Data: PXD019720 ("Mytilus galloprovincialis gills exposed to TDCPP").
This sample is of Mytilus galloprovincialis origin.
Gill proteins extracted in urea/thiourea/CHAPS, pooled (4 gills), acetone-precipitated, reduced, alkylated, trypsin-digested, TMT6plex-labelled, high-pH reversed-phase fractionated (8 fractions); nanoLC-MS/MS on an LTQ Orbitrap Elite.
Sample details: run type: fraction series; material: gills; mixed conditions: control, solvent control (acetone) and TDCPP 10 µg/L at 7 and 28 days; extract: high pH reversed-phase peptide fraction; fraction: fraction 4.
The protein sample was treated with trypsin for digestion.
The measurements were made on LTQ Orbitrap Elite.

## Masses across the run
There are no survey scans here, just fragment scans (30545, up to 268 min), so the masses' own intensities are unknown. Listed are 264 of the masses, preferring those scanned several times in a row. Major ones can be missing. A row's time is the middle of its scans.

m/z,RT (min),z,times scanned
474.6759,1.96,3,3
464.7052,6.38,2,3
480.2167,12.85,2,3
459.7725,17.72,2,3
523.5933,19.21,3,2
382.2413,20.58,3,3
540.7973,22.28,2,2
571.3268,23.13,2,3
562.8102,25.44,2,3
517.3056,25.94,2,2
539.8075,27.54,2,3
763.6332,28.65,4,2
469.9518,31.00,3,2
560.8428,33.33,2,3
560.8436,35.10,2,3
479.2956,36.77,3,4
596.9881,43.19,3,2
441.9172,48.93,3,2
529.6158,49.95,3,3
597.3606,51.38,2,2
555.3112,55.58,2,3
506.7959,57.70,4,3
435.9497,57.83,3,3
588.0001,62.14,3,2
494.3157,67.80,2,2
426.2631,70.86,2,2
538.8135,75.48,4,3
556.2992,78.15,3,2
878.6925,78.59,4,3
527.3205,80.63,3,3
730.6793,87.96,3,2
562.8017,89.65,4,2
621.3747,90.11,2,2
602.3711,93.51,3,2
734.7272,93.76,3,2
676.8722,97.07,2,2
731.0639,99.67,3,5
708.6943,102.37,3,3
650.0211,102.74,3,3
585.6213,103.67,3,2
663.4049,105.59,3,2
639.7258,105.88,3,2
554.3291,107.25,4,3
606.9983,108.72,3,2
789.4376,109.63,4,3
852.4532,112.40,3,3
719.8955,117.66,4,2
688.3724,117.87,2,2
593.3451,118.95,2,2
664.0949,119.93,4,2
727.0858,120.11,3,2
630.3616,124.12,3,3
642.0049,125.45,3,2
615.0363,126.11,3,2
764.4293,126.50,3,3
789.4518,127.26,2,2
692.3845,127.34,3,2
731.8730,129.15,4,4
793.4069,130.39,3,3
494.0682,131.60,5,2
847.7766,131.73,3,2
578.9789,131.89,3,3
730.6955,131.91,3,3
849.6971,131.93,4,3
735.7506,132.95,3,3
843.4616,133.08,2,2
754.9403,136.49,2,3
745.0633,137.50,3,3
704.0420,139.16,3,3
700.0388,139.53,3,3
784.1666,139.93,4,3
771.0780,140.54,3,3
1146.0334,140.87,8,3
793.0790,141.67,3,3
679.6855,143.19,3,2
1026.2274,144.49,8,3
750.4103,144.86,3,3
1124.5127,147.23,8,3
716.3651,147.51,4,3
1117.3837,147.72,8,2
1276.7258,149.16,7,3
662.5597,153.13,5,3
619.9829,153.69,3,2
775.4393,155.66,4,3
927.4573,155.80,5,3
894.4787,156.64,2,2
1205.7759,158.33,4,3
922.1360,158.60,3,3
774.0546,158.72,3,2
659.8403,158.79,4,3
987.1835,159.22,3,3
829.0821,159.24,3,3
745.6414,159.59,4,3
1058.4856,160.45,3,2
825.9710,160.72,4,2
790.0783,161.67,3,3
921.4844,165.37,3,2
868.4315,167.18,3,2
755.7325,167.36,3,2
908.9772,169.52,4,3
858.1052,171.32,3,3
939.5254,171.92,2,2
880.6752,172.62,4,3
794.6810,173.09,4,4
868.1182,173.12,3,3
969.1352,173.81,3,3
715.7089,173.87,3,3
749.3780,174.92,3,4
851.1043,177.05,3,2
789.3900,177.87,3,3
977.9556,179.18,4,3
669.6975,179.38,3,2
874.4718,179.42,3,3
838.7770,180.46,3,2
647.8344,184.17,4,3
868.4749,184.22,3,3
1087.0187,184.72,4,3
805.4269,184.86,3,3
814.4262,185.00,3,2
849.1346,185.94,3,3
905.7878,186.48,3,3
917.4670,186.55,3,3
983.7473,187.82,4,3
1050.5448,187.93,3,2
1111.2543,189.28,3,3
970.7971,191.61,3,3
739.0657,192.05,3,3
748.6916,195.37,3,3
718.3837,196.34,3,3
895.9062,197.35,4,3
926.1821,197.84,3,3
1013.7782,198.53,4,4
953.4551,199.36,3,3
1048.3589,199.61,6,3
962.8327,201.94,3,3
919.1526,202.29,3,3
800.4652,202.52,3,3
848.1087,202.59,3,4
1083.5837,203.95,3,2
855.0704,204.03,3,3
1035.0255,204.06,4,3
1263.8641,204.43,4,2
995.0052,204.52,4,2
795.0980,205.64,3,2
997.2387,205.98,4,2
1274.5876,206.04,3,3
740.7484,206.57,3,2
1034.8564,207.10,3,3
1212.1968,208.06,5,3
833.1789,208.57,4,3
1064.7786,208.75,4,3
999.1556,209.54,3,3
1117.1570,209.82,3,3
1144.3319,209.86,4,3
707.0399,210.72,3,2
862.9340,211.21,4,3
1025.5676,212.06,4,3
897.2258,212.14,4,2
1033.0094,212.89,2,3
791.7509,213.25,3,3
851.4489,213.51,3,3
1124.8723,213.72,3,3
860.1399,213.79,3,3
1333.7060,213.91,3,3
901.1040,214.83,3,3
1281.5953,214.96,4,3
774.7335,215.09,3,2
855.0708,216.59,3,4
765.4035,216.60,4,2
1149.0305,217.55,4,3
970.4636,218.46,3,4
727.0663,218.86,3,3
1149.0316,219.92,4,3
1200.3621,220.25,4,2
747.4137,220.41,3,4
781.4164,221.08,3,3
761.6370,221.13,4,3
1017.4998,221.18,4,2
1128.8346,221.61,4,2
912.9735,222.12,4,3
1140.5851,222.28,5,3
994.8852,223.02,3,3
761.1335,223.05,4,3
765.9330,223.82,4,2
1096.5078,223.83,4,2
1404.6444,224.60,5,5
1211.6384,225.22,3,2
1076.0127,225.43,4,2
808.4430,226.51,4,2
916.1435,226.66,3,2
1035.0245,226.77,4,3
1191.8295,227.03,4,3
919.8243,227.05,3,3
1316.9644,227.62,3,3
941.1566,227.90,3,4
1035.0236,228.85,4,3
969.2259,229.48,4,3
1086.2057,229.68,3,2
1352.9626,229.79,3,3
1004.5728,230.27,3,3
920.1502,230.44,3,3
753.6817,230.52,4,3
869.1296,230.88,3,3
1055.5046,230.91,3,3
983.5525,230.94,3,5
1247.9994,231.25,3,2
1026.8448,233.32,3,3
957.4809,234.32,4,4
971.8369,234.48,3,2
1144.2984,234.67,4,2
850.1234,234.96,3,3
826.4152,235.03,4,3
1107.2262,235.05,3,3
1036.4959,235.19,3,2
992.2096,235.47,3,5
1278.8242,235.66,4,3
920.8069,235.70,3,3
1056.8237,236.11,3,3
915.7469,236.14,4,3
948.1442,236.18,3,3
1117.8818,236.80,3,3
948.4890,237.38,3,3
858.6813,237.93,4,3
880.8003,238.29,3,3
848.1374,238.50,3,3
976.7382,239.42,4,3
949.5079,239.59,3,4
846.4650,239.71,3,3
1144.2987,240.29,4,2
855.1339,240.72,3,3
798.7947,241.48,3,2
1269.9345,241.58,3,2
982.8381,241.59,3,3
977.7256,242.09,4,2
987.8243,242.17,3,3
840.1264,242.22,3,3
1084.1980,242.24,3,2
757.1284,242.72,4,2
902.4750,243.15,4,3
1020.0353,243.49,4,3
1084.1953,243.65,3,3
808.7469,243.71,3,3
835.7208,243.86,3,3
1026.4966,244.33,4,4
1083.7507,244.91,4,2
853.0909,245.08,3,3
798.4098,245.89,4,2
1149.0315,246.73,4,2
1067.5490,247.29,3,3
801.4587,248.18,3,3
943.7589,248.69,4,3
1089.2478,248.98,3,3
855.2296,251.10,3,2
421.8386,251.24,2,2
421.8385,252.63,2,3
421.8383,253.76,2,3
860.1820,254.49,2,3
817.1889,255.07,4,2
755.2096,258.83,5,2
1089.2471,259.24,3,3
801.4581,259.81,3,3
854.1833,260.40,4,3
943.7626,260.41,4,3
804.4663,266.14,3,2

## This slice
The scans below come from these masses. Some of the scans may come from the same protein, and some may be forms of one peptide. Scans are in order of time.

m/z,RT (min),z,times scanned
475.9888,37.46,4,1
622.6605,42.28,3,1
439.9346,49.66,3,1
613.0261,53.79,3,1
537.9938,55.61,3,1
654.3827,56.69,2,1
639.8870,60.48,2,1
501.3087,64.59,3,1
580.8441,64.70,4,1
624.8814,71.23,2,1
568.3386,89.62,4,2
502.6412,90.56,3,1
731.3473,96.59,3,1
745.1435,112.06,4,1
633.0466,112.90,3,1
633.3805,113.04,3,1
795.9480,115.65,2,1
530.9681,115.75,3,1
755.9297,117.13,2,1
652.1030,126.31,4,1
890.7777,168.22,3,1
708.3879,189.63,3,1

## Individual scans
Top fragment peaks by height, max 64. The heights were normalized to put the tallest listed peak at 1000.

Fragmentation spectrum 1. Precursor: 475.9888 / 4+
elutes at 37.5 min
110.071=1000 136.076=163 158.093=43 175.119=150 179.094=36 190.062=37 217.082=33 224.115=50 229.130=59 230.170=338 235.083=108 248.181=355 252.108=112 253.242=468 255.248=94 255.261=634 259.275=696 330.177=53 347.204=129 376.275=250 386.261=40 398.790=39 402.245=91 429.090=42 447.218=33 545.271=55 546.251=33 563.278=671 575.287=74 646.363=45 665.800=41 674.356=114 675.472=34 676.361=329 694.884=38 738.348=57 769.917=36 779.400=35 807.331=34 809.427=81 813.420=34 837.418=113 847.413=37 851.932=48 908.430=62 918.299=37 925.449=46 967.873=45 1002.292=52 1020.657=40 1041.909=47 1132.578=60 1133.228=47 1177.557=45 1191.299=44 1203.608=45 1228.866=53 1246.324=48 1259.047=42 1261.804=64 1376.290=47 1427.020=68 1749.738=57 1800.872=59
Top candidate: (+229.16)-NHVTDEYHISETAR
Certainty: 90%
Protein: Transglutaminase 1 (MGAL_10B017019, A0A8B6CK43)
Fragment matches: y1 at 175.119, y3 at 347.204, y5 at 563.278, y6 at 676.361, y7 at 813.420, b6 at 925.449, y1-NH3 at 158.093, y2-NH3 at 229.130, y3-NH3 at 330.177, y5-H2O at 545.271, y5-NH3 at 546.251, b6-NH3 at 908.430, H immonium at 110.071, Y immonium at 136.076, whole tag at 230.170

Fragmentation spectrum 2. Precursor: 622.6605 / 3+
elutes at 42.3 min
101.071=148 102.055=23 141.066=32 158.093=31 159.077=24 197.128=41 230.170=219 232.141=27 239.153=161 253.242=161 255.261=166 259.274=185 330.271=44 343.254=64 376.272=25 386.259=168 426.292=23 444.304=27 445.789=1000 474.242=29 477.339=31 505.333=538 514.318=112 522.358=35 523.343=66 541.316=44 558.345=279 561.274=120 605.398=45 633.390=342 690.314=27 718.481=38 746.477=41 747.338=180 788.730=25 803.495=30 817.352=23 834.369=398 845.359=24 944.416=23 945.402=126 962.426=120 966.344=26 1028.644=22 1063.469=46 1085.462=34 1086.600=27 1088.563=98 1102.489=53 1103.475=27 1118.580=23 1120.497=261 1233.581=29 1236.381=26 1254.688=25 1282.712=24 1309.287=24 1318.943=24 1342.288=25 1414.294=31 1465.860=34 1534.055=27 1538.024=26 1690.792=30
Top candidate: FK(+229.16)QIGTQSGESNQGR
Certainty: 99%
Protein: LIM zinc-binding domain-containing protein (MGAL_10B005440, A0A8B6GV25)
Fragment matches: y2 at 232.141, y4 at 474.242, y5 at 561.274, y6 at 690.314, y7 at 747.338, y8 at 834.369, y9 at 962.426, y10 at 1063.469, y11 at 1120.497, y12 at 1233.581, b2 at 505.333, b3 at 633.390, b4 at 746.477, b5 at 803.495, y1-NH3 at 158.093, y8-NH3 at 817.352, y9-H2O at 944.416, y9-NH3 at 945.402, y11-H2O at 1102.489, y11-NH3 at 1103.475, a2 at 477.339, a3 at 605.398, a4 at 718.481, int(GT-H2O) at 141.066, int(GT) at 159.077, Q immonium at 101.071, E immonium at 102.055, whole tag at 230.170

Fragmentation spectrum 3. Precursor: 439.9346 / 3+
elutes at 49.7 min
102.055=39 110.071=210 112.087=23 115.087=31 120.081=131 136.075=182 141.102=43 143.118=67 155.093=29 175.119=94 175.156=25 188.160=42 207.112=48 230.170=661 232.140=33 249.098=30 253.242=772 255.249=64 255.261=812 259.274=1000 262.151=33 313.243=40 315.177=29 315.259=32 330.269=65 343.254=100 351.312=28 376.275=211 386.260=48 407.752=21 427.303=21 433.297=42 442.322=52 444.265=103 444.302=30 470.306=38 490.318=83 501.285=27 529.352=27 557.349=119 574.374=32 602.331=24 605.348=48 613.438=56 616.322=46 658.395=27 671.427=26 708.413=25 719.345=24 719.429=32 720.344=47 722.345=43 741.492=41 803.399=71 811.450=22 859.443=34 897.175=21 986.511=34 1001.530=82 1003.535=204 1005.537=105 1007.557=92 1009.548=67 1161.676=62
Top candidate: (+229.16)-LVDRDNK(+229.16)
Certainty: 80%
Protein: 2'-phosphotransferase (MGAL_10B042678, A0A8B6FG67), if the peptide is right
Fragment matches: y1 at 376.275, y2 at 490.318, y3 at 605.348, b1 at 343.254, b2 at 442.322, b3 at 557.349, y5-NH3 at 859.443, b5-NH3 at 811.450, a1 at 315.259, a3 at 529.352, R-NH3 immonium at 112.087, whole tag at 230.170

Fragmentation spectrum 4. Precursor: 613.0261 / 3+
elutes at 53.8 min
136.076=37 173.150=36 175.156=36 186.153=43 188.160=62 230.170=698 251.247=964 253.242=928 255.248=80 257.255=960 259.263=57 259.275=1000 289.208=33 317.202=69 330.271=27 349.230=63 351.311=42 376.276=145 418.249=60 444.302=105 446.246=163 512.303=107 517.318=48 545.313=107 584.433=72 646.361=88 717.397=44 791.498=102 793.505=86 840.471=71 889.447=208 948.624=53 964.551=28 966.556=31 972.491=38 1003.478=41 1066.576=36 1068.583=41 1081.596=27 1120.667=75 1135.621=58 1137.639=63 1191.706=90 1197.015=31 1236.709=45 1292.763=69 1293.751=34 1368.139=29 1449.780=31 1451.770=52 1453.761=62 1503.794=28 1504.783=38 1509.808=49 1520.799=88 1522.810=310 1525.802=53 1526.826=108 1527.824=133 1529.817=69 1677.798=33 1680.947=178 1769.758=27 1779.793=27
Top candidate: (+229.16)-SEVTAGDGGTK(+229.16)K(+229.16)
Certainty: 99%
Protein: Uncharacterized protein (MGAL_10B013729, A0A8B6ET54)
Fragment matches: y1 at 376.276, y5 at 948.624, y7 at 1120.667, y8 at 1191.706, y9 at 1292.763, b1 at 317.202, b2 at 446.246, b3 at 545.313, b4 at 646.361, b5 at 717.397, b7 at 889.447, a1 at 289.208, a2 at 418.249, a3 at 517.318, whole tag at 230.170

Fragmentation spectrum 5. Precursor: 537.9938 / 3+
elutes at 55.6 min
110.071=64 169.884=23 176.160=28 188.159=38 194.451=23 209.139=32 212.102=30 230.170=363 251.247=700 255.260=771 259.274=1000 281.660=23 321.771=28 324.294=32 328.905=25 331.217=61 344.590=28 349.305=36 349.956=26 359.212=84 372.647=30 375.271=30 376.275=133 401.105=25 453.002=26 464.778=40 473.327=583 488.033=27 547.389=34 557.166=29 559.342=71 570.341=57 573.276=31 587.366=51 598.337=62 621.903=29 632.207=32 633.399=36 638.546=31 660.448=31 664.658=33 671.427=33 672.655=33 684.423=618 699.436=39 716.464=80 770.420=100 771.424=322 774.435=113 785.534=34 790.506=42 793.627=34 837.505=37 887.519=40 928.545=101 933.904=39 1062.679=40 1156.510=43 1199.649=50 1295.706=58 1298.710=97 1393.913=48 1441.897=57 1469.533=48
Top candidate: (+229.16)-EK(+229.16)PDPNPK(+229.16)
Certainty: 99%
Protein: RNA-binding protein Nova (MGAL_10B056144, A0A8B6DHI6)
Fragment matches: y1 at 376.275, y2 at 473.327, y3 at 587.366, y4 at 684.423, b1 at 359.212, b2 at 716.464, b4 at 928.545, b4++ at 464.778, y3-NH3 at 570.341, b2-NH3 at 699.436, a1 at 331.217, whole tag at 230.170

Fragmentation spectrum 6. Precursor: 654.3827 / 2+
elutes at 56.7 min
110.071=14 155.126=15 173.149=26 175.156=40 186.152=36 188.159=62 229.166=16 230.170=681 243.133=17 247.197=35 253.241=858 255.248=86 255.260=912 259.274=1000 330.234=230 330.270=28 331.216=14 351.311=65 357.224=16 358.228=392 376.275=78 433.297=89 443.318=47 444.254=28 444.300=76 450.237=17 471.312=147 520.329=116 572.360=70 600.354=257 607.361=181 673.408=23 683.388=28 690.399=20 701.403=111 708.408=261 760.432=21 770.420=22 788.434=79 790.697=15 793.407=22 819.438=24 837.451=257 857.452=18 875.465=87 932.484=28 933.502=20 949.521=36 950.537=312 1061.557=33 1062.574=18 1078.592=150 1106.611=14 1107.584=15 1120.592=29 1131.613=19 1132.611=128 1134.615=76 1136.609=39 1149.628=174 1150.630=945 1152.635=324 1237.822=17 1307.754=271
Top candidate: (+229.16)-QLETSSGK(+229.16)
Certainty: 99%
Protein: LIM zinc-binding domain-containing protein (MGAL_10B005440, A0A8B6GV25)
Fragment matches: y1 at 376.275, y2 at 433.297, y3 at 520.329, y4 at 607.361, y5 at 708.408, y6 at 837.451, y7 at 950.537, b1 at 358.228, b2 at 471.312, b3 at 600.354, b4 at 701.403, b5 at 788.434, b6 at 875.465, b7 at 932.484, y5-H2O at 690.399, y6-H2O at 819.438, y7-NH3 at 933.502, b4-H2O at 683.388, b5-H2O at 770.420, b6-H2O at 857.452, a1 at 330.234, a2 at 443.318, a3 at 572.360, a4 at 673.408, parent at 1307.754, whole tag at 230.170

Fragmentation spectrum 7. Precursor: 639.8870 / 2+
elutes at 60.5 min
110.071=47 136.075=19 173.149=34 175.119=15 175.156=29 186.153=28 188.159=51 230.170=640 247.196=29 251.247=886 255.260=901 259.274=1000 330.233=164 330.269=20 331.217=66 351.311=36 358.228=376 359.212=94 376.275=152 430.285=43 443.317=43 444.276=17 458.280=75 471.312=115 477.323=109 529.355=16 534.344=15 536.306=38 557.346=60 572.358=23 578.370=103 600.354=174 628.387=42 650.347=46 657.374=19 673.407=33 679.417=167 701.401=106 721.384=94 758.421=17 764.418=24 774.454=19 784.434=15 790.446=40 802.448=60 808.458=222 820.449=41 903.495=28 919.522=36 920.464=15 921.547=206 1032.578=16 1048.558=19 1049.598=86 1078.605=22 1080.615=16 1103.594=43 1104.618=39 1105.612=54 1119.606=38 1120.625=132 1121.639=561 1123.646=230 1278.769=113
Top candidate: (+229.16)-QIETTTK(+229.16)
Certainty: 90%
Protein: LIM zinc-binding domain-containing protein (MGAL_10B005440, A0A8B6GV25)
Fragment matches: y1 at 376.275, y2 at 477.323, y3 at 578.370, y4 at 679.417, y5 at 808.458, y6 at 921.547, b1 at 358.228, b2 at 471.312, b3 at 600.354, b4 at 701.401, b5 at 802.448, b6 at 903.495, y5-H2O at 790.446, b5-H2O at 784.434, a1 at 330.233, a2 at 443.317, a3 at 572.358, a4 at 673.407, a5 at 774.454, parent at 1278.769, whole tag at 230.170

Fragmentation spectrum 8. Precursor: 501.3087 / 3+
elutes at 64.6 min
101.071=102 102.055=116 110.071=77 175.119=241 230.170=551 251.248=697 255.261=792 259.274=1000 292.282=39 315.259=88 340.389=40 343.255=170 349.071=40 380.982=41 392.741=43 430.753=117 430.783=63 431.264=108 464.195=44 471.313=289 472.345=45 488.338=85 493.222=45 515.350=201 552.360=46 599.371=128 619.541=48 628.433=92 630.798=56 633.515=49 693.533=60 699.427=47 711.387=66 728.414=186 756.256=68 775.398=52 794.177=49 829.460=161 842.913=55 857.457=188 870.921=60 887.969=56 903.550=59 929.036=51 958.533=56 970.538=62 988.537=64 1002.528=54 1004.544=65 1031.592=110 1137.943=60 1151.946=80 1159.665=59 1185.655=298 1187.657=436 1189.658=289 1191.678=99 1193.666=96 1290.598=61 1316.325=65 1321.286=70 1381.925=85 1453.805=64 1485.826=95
Top candidate: (+229.16)-IQQEELK(+229.16)R
Certainty: 99%
Protein: RNA-binding protein Nova (MGAL_10B056144, A0A8B6DHI6)
Fragment matches: y1 at 175.119, y5 at 903.550, y7 at 1159.665, b1 at 343.255, b2 at 471.313, b3 at 599.371, b4 at 728.414, b5 at 857.457, b6 at 970.538, y2-NH3 at 515.350, y3-NH3 at 628.433, b4-NH3 at 711.387, a1 at 315.259, a5 at 829.460, Q immonium at 101.071, E immonium at 102.055, whole tag at 230.170

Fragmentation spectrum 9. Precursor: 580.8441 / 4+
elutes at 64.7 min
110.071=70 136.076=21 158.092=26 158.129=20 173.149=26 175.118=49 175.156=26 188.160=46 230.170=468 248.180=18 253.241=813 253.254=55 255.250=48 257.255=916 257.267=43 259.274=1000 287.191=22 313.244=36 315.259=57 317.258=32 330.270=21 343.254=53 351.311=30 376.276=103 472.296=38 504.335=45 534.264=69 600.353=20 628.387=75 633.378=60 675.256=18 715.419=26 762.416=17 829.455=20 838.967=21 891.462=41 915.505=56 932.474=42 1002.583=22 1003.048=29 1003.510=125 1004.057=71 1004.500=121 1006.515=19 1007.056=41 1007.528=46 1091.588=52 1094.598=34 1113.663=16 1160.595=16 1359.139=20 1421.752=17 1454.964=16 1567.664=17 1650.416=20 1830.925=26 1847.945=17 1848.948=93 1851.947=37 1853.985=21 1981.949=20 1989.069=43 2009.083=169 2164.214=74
Top candidate: (+229.16)-LEQK(+229.16)DK(+229.16)EEEQK(+229.16)
Certainty: 90%
Protein: Clathrin light chain (MGAL_10B073122, A0A8B6DB95)
Fragment matches: y1 at 376.276, y2 at 504.335, y3 at 633.378, y4 at 762.416, y5 at 891.462, b1 at 343.254, b2 at 472.296, b3 at 600.353, a1 at 315.259, whole tag at 230.170

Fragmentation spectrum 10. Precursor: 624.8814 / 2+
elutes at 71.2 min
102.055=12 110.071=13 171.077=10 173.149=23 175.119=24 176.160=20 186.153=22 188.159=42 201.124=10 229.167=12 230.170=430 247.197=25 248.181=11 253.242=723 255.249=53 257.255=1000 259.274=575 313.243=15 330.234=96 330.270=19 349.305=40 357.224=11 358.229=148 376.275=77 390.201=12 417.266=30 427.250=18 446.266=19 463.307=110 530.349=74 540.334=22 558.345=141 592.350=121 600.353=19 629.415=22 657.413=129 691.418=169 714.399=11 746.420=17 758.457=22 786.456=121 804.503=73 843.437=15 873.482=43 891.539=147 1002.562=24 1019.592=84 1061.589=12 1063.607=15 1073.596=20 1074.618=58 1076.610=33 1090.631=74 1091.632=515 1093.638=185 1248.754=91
Top candidate: (+229.16)-QSIVESK(+229.16)
Certainty: 99%
Protein: Transglutaminase 1 (MGAL_10B017019, A0A8B6CK43)
Fragment matches: y1 at 376.275, y2 at 463.307, y3 at 592.350, y4 at 691.418, y5 at 804.503, y6 at 891.539, y6++ at 446.266, b1 at 358.229, b3 at 558.345, b4 at 657.413, b5 at 786.456, b6 at 873.482, b2-H2O at 427.250, b3-H2O at 540.334, a1 at 330.234, a2 at 417.266, a3 at 530.349, a4 at 629.415, a5 at 758.457, parent at 1248.754, E immonium at 102.055, whole tag at 230.170

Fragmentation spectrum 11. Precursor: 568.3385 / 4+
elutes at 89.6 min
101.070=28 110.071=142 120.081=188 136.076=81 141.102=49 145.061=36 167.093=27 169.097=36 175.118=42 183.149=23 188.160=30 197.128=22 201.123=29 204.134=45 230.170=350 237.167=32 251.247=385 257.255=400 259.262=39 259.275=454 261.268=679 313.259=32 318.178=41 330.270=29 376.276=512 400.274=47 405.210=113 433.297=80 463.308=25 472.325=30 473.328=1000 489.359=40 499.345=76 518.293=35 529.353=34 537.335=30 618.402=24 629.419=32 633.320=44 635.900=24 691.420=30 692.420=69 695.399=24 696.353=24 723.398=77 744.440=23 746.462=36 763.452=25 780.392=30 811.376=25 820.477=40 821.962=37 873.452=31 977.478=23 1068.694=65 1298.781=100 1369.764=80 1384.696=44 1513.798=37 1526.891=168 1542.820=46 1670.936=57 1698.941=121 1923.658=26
Top candidate: (+229.16)-K(+229.16)RPLDTEIDN(+0.98)GVPK(+229.16)
Certainty: 98%
Protein: RNA-binding protein Nova (MGAL_10B056144, A0A8B6DHI6)
Fragment matches: y1 at 376.276, y2 at 473.328, y2++ at 237.167, y4 at 629.419, y5 at 744.440, b5 at 1068.694, b7 at 1298.781, b9 at 1526.891, b11 at 1698.941, a11 at 1670.936, whole tag at 230.170

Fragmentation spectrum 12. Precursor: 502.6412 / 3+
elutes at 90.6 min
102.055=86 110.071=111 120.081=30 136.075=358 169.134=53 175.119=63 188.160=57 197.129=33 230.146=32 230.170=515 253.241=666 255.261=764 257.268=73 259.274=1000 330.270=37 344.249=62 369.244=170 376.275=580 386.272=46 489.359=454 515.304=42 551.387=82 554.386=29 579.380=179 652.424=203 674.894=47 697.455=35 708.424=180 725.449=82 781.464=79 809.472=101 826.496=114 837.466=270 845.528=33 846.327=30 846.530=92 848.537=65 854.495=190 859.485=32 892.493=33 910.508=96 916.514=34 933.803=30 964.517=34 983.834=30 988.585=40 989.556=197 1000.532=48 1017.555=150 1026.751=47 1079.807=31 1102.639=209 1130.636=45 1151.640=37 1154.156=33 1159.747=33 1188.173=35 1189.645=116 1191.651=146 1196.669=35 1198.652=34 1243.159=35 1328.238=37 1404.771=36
Top candidate: (+229.16)-RPIEEYIK(+229.16)
Certainty: 99%
Protein: Dyskerin-like domain-containing protein (MGAL_10B092275A, A0A8B6CMR2)
Fragment matches: y1 at 376.275, y2 at 489.359, y3 at 652.424, y4 at 781.464, y5 at 910.508, b1 at 386.272, b4 at 725.449, b5 at 854.495, b6 at 1017.555, b7 at 1130.636, y5-H2O at 892.493, y7-H2O at 1102.639, b3-NH3 at 579.380, b4-NH3 at 708.424, b5-NH3 at 837.466, b6-NH3 at 1000.532, a4 at 697.455, a5 at 826.496, a6 at 989.556, E immonium at 102.055, Y immonium at 136.075, whole tag at 230.170

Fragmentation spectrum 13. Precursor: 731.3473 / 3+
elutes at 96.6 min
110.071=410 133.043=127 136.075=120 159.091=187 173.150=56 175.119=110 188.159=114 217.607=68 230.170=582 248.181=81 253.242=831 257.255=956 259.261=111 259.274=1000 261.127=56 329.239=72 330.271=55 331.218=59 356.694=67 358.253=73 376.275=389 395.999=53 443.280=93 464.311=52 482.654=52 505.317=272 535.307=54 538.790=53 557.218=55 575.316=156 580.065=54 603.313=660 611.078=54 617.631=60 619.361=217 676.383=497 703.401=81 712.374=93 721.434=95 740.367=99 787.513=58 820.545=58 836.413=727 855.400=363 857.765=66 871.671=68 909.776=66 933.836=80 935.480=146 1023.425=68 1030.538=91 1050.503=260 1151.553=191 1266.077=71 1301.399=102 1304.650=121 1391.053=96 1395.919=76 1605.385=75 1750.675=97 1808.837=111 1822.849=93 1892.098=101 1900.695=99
Top candidate: (+229.16)-VNC(+57.02)HDWTDVC(+57.02)GNEK(+229.16)
Certainty: 99%
Protein: Thioredoxin domain-containing protein (MGAL_10B068796, A0A8B6HM16)
Fragment matches: y1 at 376.275, y2 at 505.317, y3 at 619.361, y4 at 676.383, y5 at 836.413, y6 at 935.480, y7 at 1050.503, y8 at 1151.553, b1 at 329.239, b2 at 443.280, b3 at 603.313, b4 at 740.367, b5 at 855.400, a3 at 575.316, a4 at 712.374, H immonium at 110.071, C(cam) immonium at 133.043, W immonium at 159.091, whole tag at 230.170

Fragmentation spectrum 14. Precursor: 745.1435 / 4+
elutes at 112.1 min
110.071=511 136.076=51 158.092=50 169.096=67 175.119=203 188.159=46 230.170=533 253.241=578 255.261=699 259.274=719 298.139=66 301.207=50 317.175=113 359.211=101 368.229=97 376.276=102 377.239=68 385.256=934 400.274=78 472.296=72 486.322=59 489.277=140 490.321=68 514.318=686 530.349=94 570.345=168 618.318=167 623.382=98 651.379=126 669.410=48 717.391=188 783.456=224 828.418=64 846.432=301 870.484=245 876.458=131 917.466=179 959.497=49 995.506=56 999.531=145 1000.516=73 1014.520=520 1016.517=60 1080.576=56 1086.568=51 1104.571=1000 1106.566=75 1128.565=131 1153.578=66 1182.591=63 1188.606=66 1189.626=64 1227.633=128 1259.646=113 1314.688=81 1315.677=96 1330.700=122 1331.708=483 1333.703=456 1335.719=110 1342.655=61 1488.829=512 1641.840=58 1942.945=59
Top candidate: (+229.16)-GINHTEGGWPK(+229.16)DVNPAEVEQVSR
Certainty: 99%
Protein: Dynein intermediate chain 2, axonemal (MGAL_10B003073, A0A8B6HJV7)
Fragment matches: y1 at 175.119, y4 at 489.277, y5 at 618.318, y6 at 717.391, y7 at 846.432, y8 at 917.466, y9 at 1014.520, y10 at 1128.565, y11 at 1227.633, y12 at 1342.655, b2 at 400.274, b3 at 514.318, b4 at 651.379, b8 at 995.506, y1-NH3 at 158.092, y7-H2O at 828.418, y18-H2O++ at 1104.571, a3 at 486.322, a4 at 623.382, int(PAE) at 298.139, int(PK(+229.16)D) at 570.345, int(PK(+229.16)DV) at 669.410, int(PK(+229.16)DVN) at 783.456, H immonium at 110.071, whole tag at 230.170

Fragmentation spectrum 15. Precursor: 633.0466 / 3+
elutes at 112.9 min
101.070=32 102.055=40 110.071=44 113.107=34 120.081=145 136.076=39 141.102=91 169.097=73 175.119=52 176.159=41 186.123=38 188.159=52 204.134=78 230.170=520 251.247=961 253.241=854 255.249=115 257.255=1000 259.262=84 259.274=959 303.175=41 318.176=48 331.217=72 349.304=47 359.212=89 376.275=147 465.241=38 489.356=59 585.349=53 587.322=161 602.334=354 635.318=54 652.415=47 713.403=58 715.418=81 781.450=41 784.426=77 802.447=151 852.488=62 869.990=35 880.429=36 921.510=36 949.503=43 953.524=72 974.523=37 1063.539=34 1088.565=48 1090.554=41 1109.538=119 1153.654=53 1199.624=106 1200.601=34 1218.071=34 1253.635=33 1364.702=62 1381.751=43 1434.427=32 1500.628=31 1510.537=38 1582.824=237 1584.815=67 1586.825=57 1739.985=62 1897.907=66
Top candidate: (+229.16)-ELDK(+229.16)TAEYLK(+229.16)
Certainty: 90%
Protein: Thioredoxin domain-containing protein (MGAL_10B068796, A0A8B6HM16)
Fragment matches: y1 at 376.275, y2 at 489.356, y3 at 652.415, y4 at 781.450, y5 at 852.488, y8++ at 713.403, b1 at 359.212, b3 at 587.322, a1 at 331.217, E immonium at 102.055, Y immonium at 136.076, whole tag at 230.170

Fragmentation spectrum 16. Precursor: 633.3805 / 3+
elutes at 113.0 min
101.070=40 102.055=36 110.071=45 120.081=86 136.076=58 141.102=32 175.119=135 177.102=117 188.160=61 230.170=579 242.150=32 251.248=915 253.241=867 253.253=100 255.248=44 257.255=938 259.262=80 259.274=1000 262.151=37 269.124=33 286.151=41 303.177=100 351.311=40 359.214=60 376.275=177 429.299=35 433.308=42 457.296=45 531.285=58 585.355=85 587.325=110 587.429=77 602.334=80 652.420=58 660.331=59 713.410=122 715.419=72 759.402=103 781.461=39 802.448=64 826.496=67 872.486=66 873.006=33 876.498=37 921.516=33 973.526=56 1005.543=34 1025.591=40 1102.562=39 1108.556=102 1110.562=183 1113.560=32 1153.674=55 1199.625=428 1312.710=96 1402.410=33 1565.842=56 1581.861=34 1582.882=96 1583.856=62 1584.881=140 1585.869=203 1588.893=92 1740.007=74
Top candidate: (+229.16)-ELDK(+229.16)TAEYLK(+229.16) isolated at M+1
Certainty: 75%
Protein: Thioredoxin domain-containing protein (MGAL_10B068796, A0A8B6HM16), if the peptide is right
Fragment matches: y1 at 376.275, y3 at 652.420, y4 at 781.461, y8++ at 713.410, b1 at 359.214, b3 at 587.325, E immonium at 102.055, Y immonium at 136.076, whole tag at 230.170

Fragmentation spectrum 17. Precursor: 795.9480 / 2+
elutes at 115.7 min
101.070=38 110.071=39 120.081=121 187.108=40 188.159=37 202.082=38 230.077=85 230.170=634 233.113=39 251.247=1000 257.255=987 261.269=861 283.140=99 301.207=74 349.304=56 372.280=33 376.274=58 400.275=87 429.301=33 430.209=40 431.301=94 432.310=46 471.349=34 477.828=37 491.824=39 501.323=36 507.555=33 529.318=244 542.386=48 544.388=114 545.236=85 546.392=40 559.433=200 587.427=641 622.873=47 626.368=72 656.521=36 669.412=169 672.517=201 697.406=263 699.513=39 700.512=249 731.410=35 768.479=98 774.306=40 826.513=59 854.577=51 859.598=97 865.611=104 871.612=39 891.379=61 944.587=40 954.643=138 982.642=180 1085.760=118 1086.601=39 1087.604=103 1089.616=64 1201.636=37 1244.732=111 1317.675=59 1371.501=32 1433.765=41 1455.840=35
Top candidate: (+229.16)-K(+229.16)LPGQFDNDV
Certainty: 98%
Protein: Cytochrome b-c1 complex subunit 8 (MGAL_10B082329, A0A8B6EZJ9)
Fragment matches: y2 at 233.113, y8 at 891.379, b1 at 587.427, b2 at 700.512, b4 at 854.577, b5 at 982.642, b5++ at 491.824, b7 at 1244.732, b7++ at 622.873, a1 at 559.433, a2 at 672.517, a5 at 954.643, int(PGQ) at 283.140, int(PGQF) at 430.209, int(PGQFD) at 545.236, Q immonium at 101.070, F immonium at 120.081, whole tag at 230.170

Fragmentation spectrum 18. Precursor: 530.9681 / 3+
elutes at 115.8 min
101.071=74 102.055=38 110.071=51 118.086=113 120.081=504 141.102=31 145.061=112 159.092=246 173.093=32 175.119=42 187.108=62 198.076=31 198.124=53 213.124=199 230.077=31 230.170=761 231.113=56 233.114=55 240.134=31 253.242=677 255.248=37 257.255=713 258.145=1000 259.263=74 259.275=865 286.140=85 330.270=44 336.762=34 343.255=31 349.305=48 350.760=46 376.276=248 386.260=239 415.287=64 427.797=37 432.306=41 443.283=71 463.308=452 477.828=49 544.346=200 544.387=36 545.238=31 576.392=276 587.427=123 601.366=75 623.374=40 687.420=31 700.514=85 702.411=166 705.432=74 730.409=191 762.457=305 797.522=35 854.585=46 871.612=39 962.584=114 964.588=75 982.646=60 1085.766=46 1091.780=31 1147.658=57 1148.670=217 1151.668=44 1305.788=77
Same neutral mass as scan 17, at another charge and at about the same time. Recurring here: that scan's b1, b2, b4, b5 and y2.
Top candidate: (+229.16)-K(+229.16)LPGQFDNDV
Certainty: 90%
Protein: Cytochrome b-c1 complex subunit 8 (MGAL_10B082329, A0A8B6EZJ9)
Fragment matches: y1 at 118.086, y2 at 233.114, b1 at 587.427, b2 at 700.514, b2++ at 350.760, b4 at 854.585, b4++ at 427.797, b5 at 982.646, Q immonium at 101.071, F immonium at 120.081, whole tag at 230.170

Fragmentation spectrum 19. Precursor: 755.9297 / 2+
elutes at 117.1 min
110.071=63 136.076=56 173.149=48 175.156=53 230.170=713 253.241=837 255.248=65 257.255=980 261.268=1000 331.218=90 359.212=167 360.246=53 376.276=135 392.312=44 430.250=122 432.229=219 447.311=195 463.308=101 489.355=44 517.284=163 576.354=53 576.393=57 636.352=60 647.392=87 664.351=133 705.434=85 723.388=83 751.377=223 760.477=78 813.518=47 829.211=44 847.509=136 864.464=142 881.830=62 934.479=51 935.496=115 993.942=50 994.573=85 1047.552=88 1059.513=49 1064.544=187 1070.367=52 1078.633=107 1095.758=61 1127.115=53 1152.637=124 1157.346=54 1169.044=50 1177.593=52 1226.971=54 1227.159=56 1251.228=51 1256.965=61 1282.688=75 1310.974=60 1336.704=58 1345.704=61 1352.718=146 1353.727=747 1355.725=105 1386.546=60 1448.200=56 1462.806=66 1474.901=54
Top candidate: (+229.16)-EASFSLAEAK(+229.16)
Certainty: 99%
Protein: V-type H+-transporting ATPase subunit D (MGAL_10B004652, A0A8B6DJN4)
Fragment matches: y1 at 376.276, y2 at 447.311, y3 at 576.354, y4 at 647.392, y5 at 760.477, y6 at 847.509, y7 at 994.573, y9 at 1152.637, b1 at 359.212, b2 at 430.250, b3 at 517.284, b4 at 664.351, b5 at 751.377, b6 at 864.464, b7 at 935.496, b8 at 1064.544, a1 at 331.218, a4 at 636.352, a5 at 723.388, whole tag at 230.170
Further peaks fit a co-eluting peptide: (+229.16)-SDPYIEISK(+229.16)/2 at m/z 755.43, with b2 at 432.229, y2 at 463.308, y3 at 576.393, y4 at 705.434, b7 at 1047.552, y7 at 1078.633

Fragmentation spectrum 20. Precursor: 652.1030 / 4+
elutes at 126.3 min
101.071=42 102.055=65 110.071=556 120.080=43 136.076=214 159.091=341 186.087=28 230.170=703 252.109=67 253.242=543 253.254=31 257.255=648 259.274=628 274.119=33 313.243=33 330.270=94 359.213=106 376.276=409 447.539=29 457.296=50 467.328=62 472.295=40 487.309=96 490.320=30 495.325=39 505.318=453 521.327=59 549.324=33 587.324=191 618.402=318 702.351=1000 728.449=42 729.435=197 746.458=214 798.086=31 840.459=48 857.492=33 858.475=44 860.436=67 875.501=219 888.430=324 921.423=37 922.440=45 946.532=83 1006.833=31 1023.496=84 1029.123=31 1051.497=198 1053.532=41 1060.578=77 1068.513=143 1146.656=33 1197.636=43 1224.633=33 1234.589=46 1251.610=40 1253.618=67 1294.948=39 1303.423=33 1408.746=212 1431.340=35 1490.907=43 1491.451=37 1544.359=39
Top candidate: (+229.16)-ELDDWYK(+229.16)HNAEQLEK(+229.16)
Certainty: 99%
Protein: Clathrin light chain (MGAL_10B073122, A0A8B6DB95)
Fragment matches: y1 at 376.276, y2 at 505.318, y3 at 618.402, y4 at 746.458, y5 at 875.501, y6 at 946.532, y7 at 1060.578, y8 at 1197.636, b1 at 359.213, b2 at 472.295, b3 at 587.324, b4 at 702.351, b5 at 888.430, b6 at 1051.497, b7 at 1408.746, y2-H2O at 487.309, y4-H2O at 728.449, y4-NH3 at 729.435, y5-H2O at 857.492, y5-NH3 at 858.475, a5 at 860.436, a6 at 1023.496, int(NA) at 186.087, int(HN) at 252.109, int(K(+229.16)H-CO) at 467.328, int(K(+229.16)H) at 495.325, int(YK(+229.16)) at 521.327, Q immonium at 101.071, E immonium at 102.055, H immonium at 110.071, Y immonium at 136.076, W immonium at 159.091, whole tag at 230.170

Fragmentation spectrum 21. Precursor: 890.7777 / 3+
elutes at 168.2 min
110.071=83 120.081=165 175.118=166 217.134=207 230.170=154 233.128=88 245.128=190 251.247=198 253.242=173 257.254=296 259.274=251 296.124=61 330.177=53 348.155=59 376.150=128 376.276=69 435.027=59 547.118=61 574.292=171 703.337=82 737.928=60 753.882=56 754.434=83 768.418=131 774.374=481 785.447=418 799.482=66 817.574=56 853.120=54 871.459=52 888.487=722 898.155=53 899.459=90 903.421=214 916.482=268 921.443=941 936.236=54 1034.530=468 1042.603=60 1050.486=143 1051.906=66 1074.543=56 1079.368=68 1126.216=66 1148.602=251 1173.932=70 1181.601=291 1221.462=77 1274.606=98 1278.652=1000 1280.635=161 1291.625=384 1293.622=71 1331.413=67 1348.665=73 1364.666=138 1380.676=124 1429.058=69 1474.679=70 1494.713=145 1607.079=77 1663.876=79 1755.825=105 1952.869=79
Top candidate: (+229.16)-RGEVNMPYDTPFIFAEVNADR
Certainty: 99%
Protein: Transglutaminase 1 (MGAL_10B017019, A0A8B6CK43)
Fragment matches: y1 at 175.118, y5 at 574.292, y6 at 703.337, y7 at 774.374, y8 at 921.443, y9 at 1034.530, y10 at 1181.601, y11 at 1278.652, y13 at 1494.713, b5 at 785.447, b6 at 916.482, b9 at 1291.625, y8-H2O at 903.421, b5-NH3 at 768.418, b6-NH3 at 899.459, b9-NH3 at 1274.606, a6 at 888.487, int(PF-CO) at 217.134, int(PF) at 245.128, int(FAE) at 348.155, int(PYD) at 376.150, F immonium at 120.081, whole tag at 230.170

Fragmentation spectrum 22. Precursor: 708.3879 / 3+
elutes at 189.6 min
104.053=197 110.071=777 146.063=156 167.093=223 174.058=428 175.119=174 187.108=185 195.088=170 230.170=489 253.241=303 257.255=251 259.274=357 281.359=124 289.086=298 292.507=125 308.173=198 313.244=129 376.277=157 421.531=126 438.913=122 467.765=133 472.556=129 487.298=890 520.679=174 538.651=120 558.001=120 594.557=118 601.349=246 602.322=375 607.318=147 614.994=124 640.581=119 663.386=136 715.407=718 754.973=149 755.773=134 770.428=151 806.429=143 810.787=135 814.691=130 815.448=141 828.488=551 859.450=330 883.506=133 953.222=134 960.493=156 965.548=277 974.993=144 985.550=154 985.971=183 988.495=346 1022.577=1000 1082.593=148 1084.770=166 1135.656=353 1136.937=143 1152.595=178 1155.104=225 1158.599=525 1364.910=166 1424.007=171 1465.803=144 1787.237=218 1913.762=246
Top candidate: (+42.01)-MDVNK(+229.16)EIGHLIDAIQR
Certainty: 99%
Protein: Costars domain-containing protein (MGAL_10B008915, A0A8B6CYP4)
Fragment matches: y1 at 175.119, y4 at 487.298, y5 at 602.322, y6 at 715.407, y7 at 828.488, y8 at 965.548, y9 at 1022.577, y10 at 1135.656, b1 at 174.058, b2 at 289.086, b5 at 859.450, b6 at 988.495, b8 at 1158.599, a1 at 146.063, int(GH-CO) at 167.093, int(GH) at 195.088, int(IGH) at 308.173, int(NK(+229.16)E) at 601.349, M immonium at 104.053, H immonium at 110.071, whole tag at 230.170

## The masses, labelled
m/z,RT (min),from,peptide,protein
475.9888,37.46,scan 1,(+229.16)-NHVTDEYHISETAR,Transglutaminase 1 (A0A8B6CK43)
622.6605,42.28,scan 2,FK(+229.16)QIGTQSGESNQGR,LIM zinc-binding domain-containing protein (A0A8B6GV25)
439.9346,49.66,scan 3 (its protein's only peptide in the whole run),(+229.16)-LVDRDNK(+229.16) (uncertain),"2'-phosphotransferase (A0A8B6FG67), if the peptide is right (rests on one peptide)"
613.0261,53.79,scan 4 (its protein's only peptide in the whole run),(+229.16)-SEVTAGDGGTK(+229.16)K(+229.16),Uncharacterized protein (A0A8B6ET54) (rests on one peptide)
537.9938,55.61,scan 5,(+229.16)-EK(+229.16)PDPNPK(+229.16),RNA-binding protein Nova (A0A8B6DHI6)
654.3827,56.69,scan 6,(+229.16)-QLETSSGK(+229.16),LIM zinc-binding domain-containing protein (A0A8B6GV25)
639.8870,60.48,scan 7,(+229.16)-QIETTTK(+229.16),LIM zinc-binding domain-containing protein (A0A8B6GV25)
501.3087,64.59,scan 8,(+229.16)-IQQEELK(+229.16)R,RNA-binding protein Nova (A0A8B6DHI6)
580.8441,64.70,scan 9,(+229.16)-LEQK(+229.16)DK(+229.16)EEEQK(+229.16),Clathrin light chain (A0A8B6DB95)
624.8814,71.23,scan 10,(+229.16)-QSIVESK(+229.16),Transglutaminase 1 (A0A8B6CK43)
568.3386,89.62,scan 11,(+229.16)-K(+229.16)RPLDTEIDN(+0.98)GVPK(+229.16),RNA-binding protein Nova (A0A8B6DHI6)
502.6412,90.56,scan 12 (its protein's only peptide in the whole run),(+229.16)-RPIEEYIK(+229.16),Dyskerin-like domain-containing protein (A0A8B6CMR2) (rests on one peptide)
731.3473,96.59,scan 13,(+229.16)-VNC(+57.02)HDWTDVC(+57.02)GNEK(+229.16),Thioredoxin domain-containing protein (A0A8B6HM16)
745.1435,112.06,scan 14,(+229.16)-GINHTEGGWPK(+229.16)DVNPAEVEQVSR,"Dynein intermediate chain 2, axonemal (A0A8B6HJV7)"
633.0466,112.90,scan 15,(+229.16)-ELDK(+229.16)TAEYLK(+229.16),Thioredoxin domain-containing protein (A0A8B6HM16)
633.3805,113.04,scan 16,(+229.16)-ELDK(+229.16)TAEYLK(+229.16) isolated at M+1 (uncertain),"Thioredoxin domain-containing protein (A0A8B6HM16), if the peptide is right"
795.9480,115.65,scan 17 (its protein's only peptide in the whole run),(+229.16)-K(+229.16)LPGQFDNDV,Cytochrome b-c1 complex subunit 8 (A0A8B6EZJ9) (rests on one peptide)
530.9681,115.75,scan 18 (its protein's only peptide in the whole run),(+229.16)-K(+229.16)LPGQFDNDV,Cytochrome b-c1 complex subunit 8 (A0A8B6EZJ9) (rests on one peptide)
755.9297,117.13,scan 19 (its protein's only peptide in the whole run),(+229.16)-EASFSLAEAK(+229.16),V-type H+-transporting ATPase subunit D (A0A8B6DJN4) (rests on one peptide)
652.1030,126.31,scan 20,(+229.16)-ELDDWYK(+229.16)HNAEQLEK(+229.16),Clathrin light chain (A0A8B6DB95)
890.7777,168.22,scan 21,(+229.16)-RGEVNMPYDTPFIFAEVNADR,Transglutaminase 1 (A0A8B6CK43)
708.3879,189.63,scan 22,(+42.01)-MDVNK(+229.16)EIGHLIDAIQR,Costars domain-containing protein (A0A8B6CYP4)

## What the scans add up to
- Scans 1, 10 and 21: 3 peptides of Transglutaminase 1 (MGAL_10B017019, A0A8B6CK43). These scans cover residues 91-104, 370-390 and 641-647 of its 688 residues.
- Scans 2, 6 and 7: 3 peptides of LIM zinc-binding domain-containing protein (MGAL_10B005440, A0A8B6GV25). These scans cover residues 112-118, 191-205 and 478-485 of its 700 residues.
- Scans 5, 8 and 11: 3 peptides of RNA-binding protein Nova (MGAL_10B056144, A0A8B6DHI6). These scans cover residues 20-33, 115-122 and 591-598 of its 604 residues.
- Scans 9 and 20: 2 peptides of Clathrin light chain (MGAL_10B073122, A0A8B6DB95). These scans cover residues 115-125 and 136-150 of its 216 residues.
- Scans 13 and 15: 2 peptides of Thioredoxin domain-containing protein (MGAL_10B068796, A0A8B6HM16). These scans cover residues 70-79 and 494-507 of its 918 residues. Scan 16 may belong here too.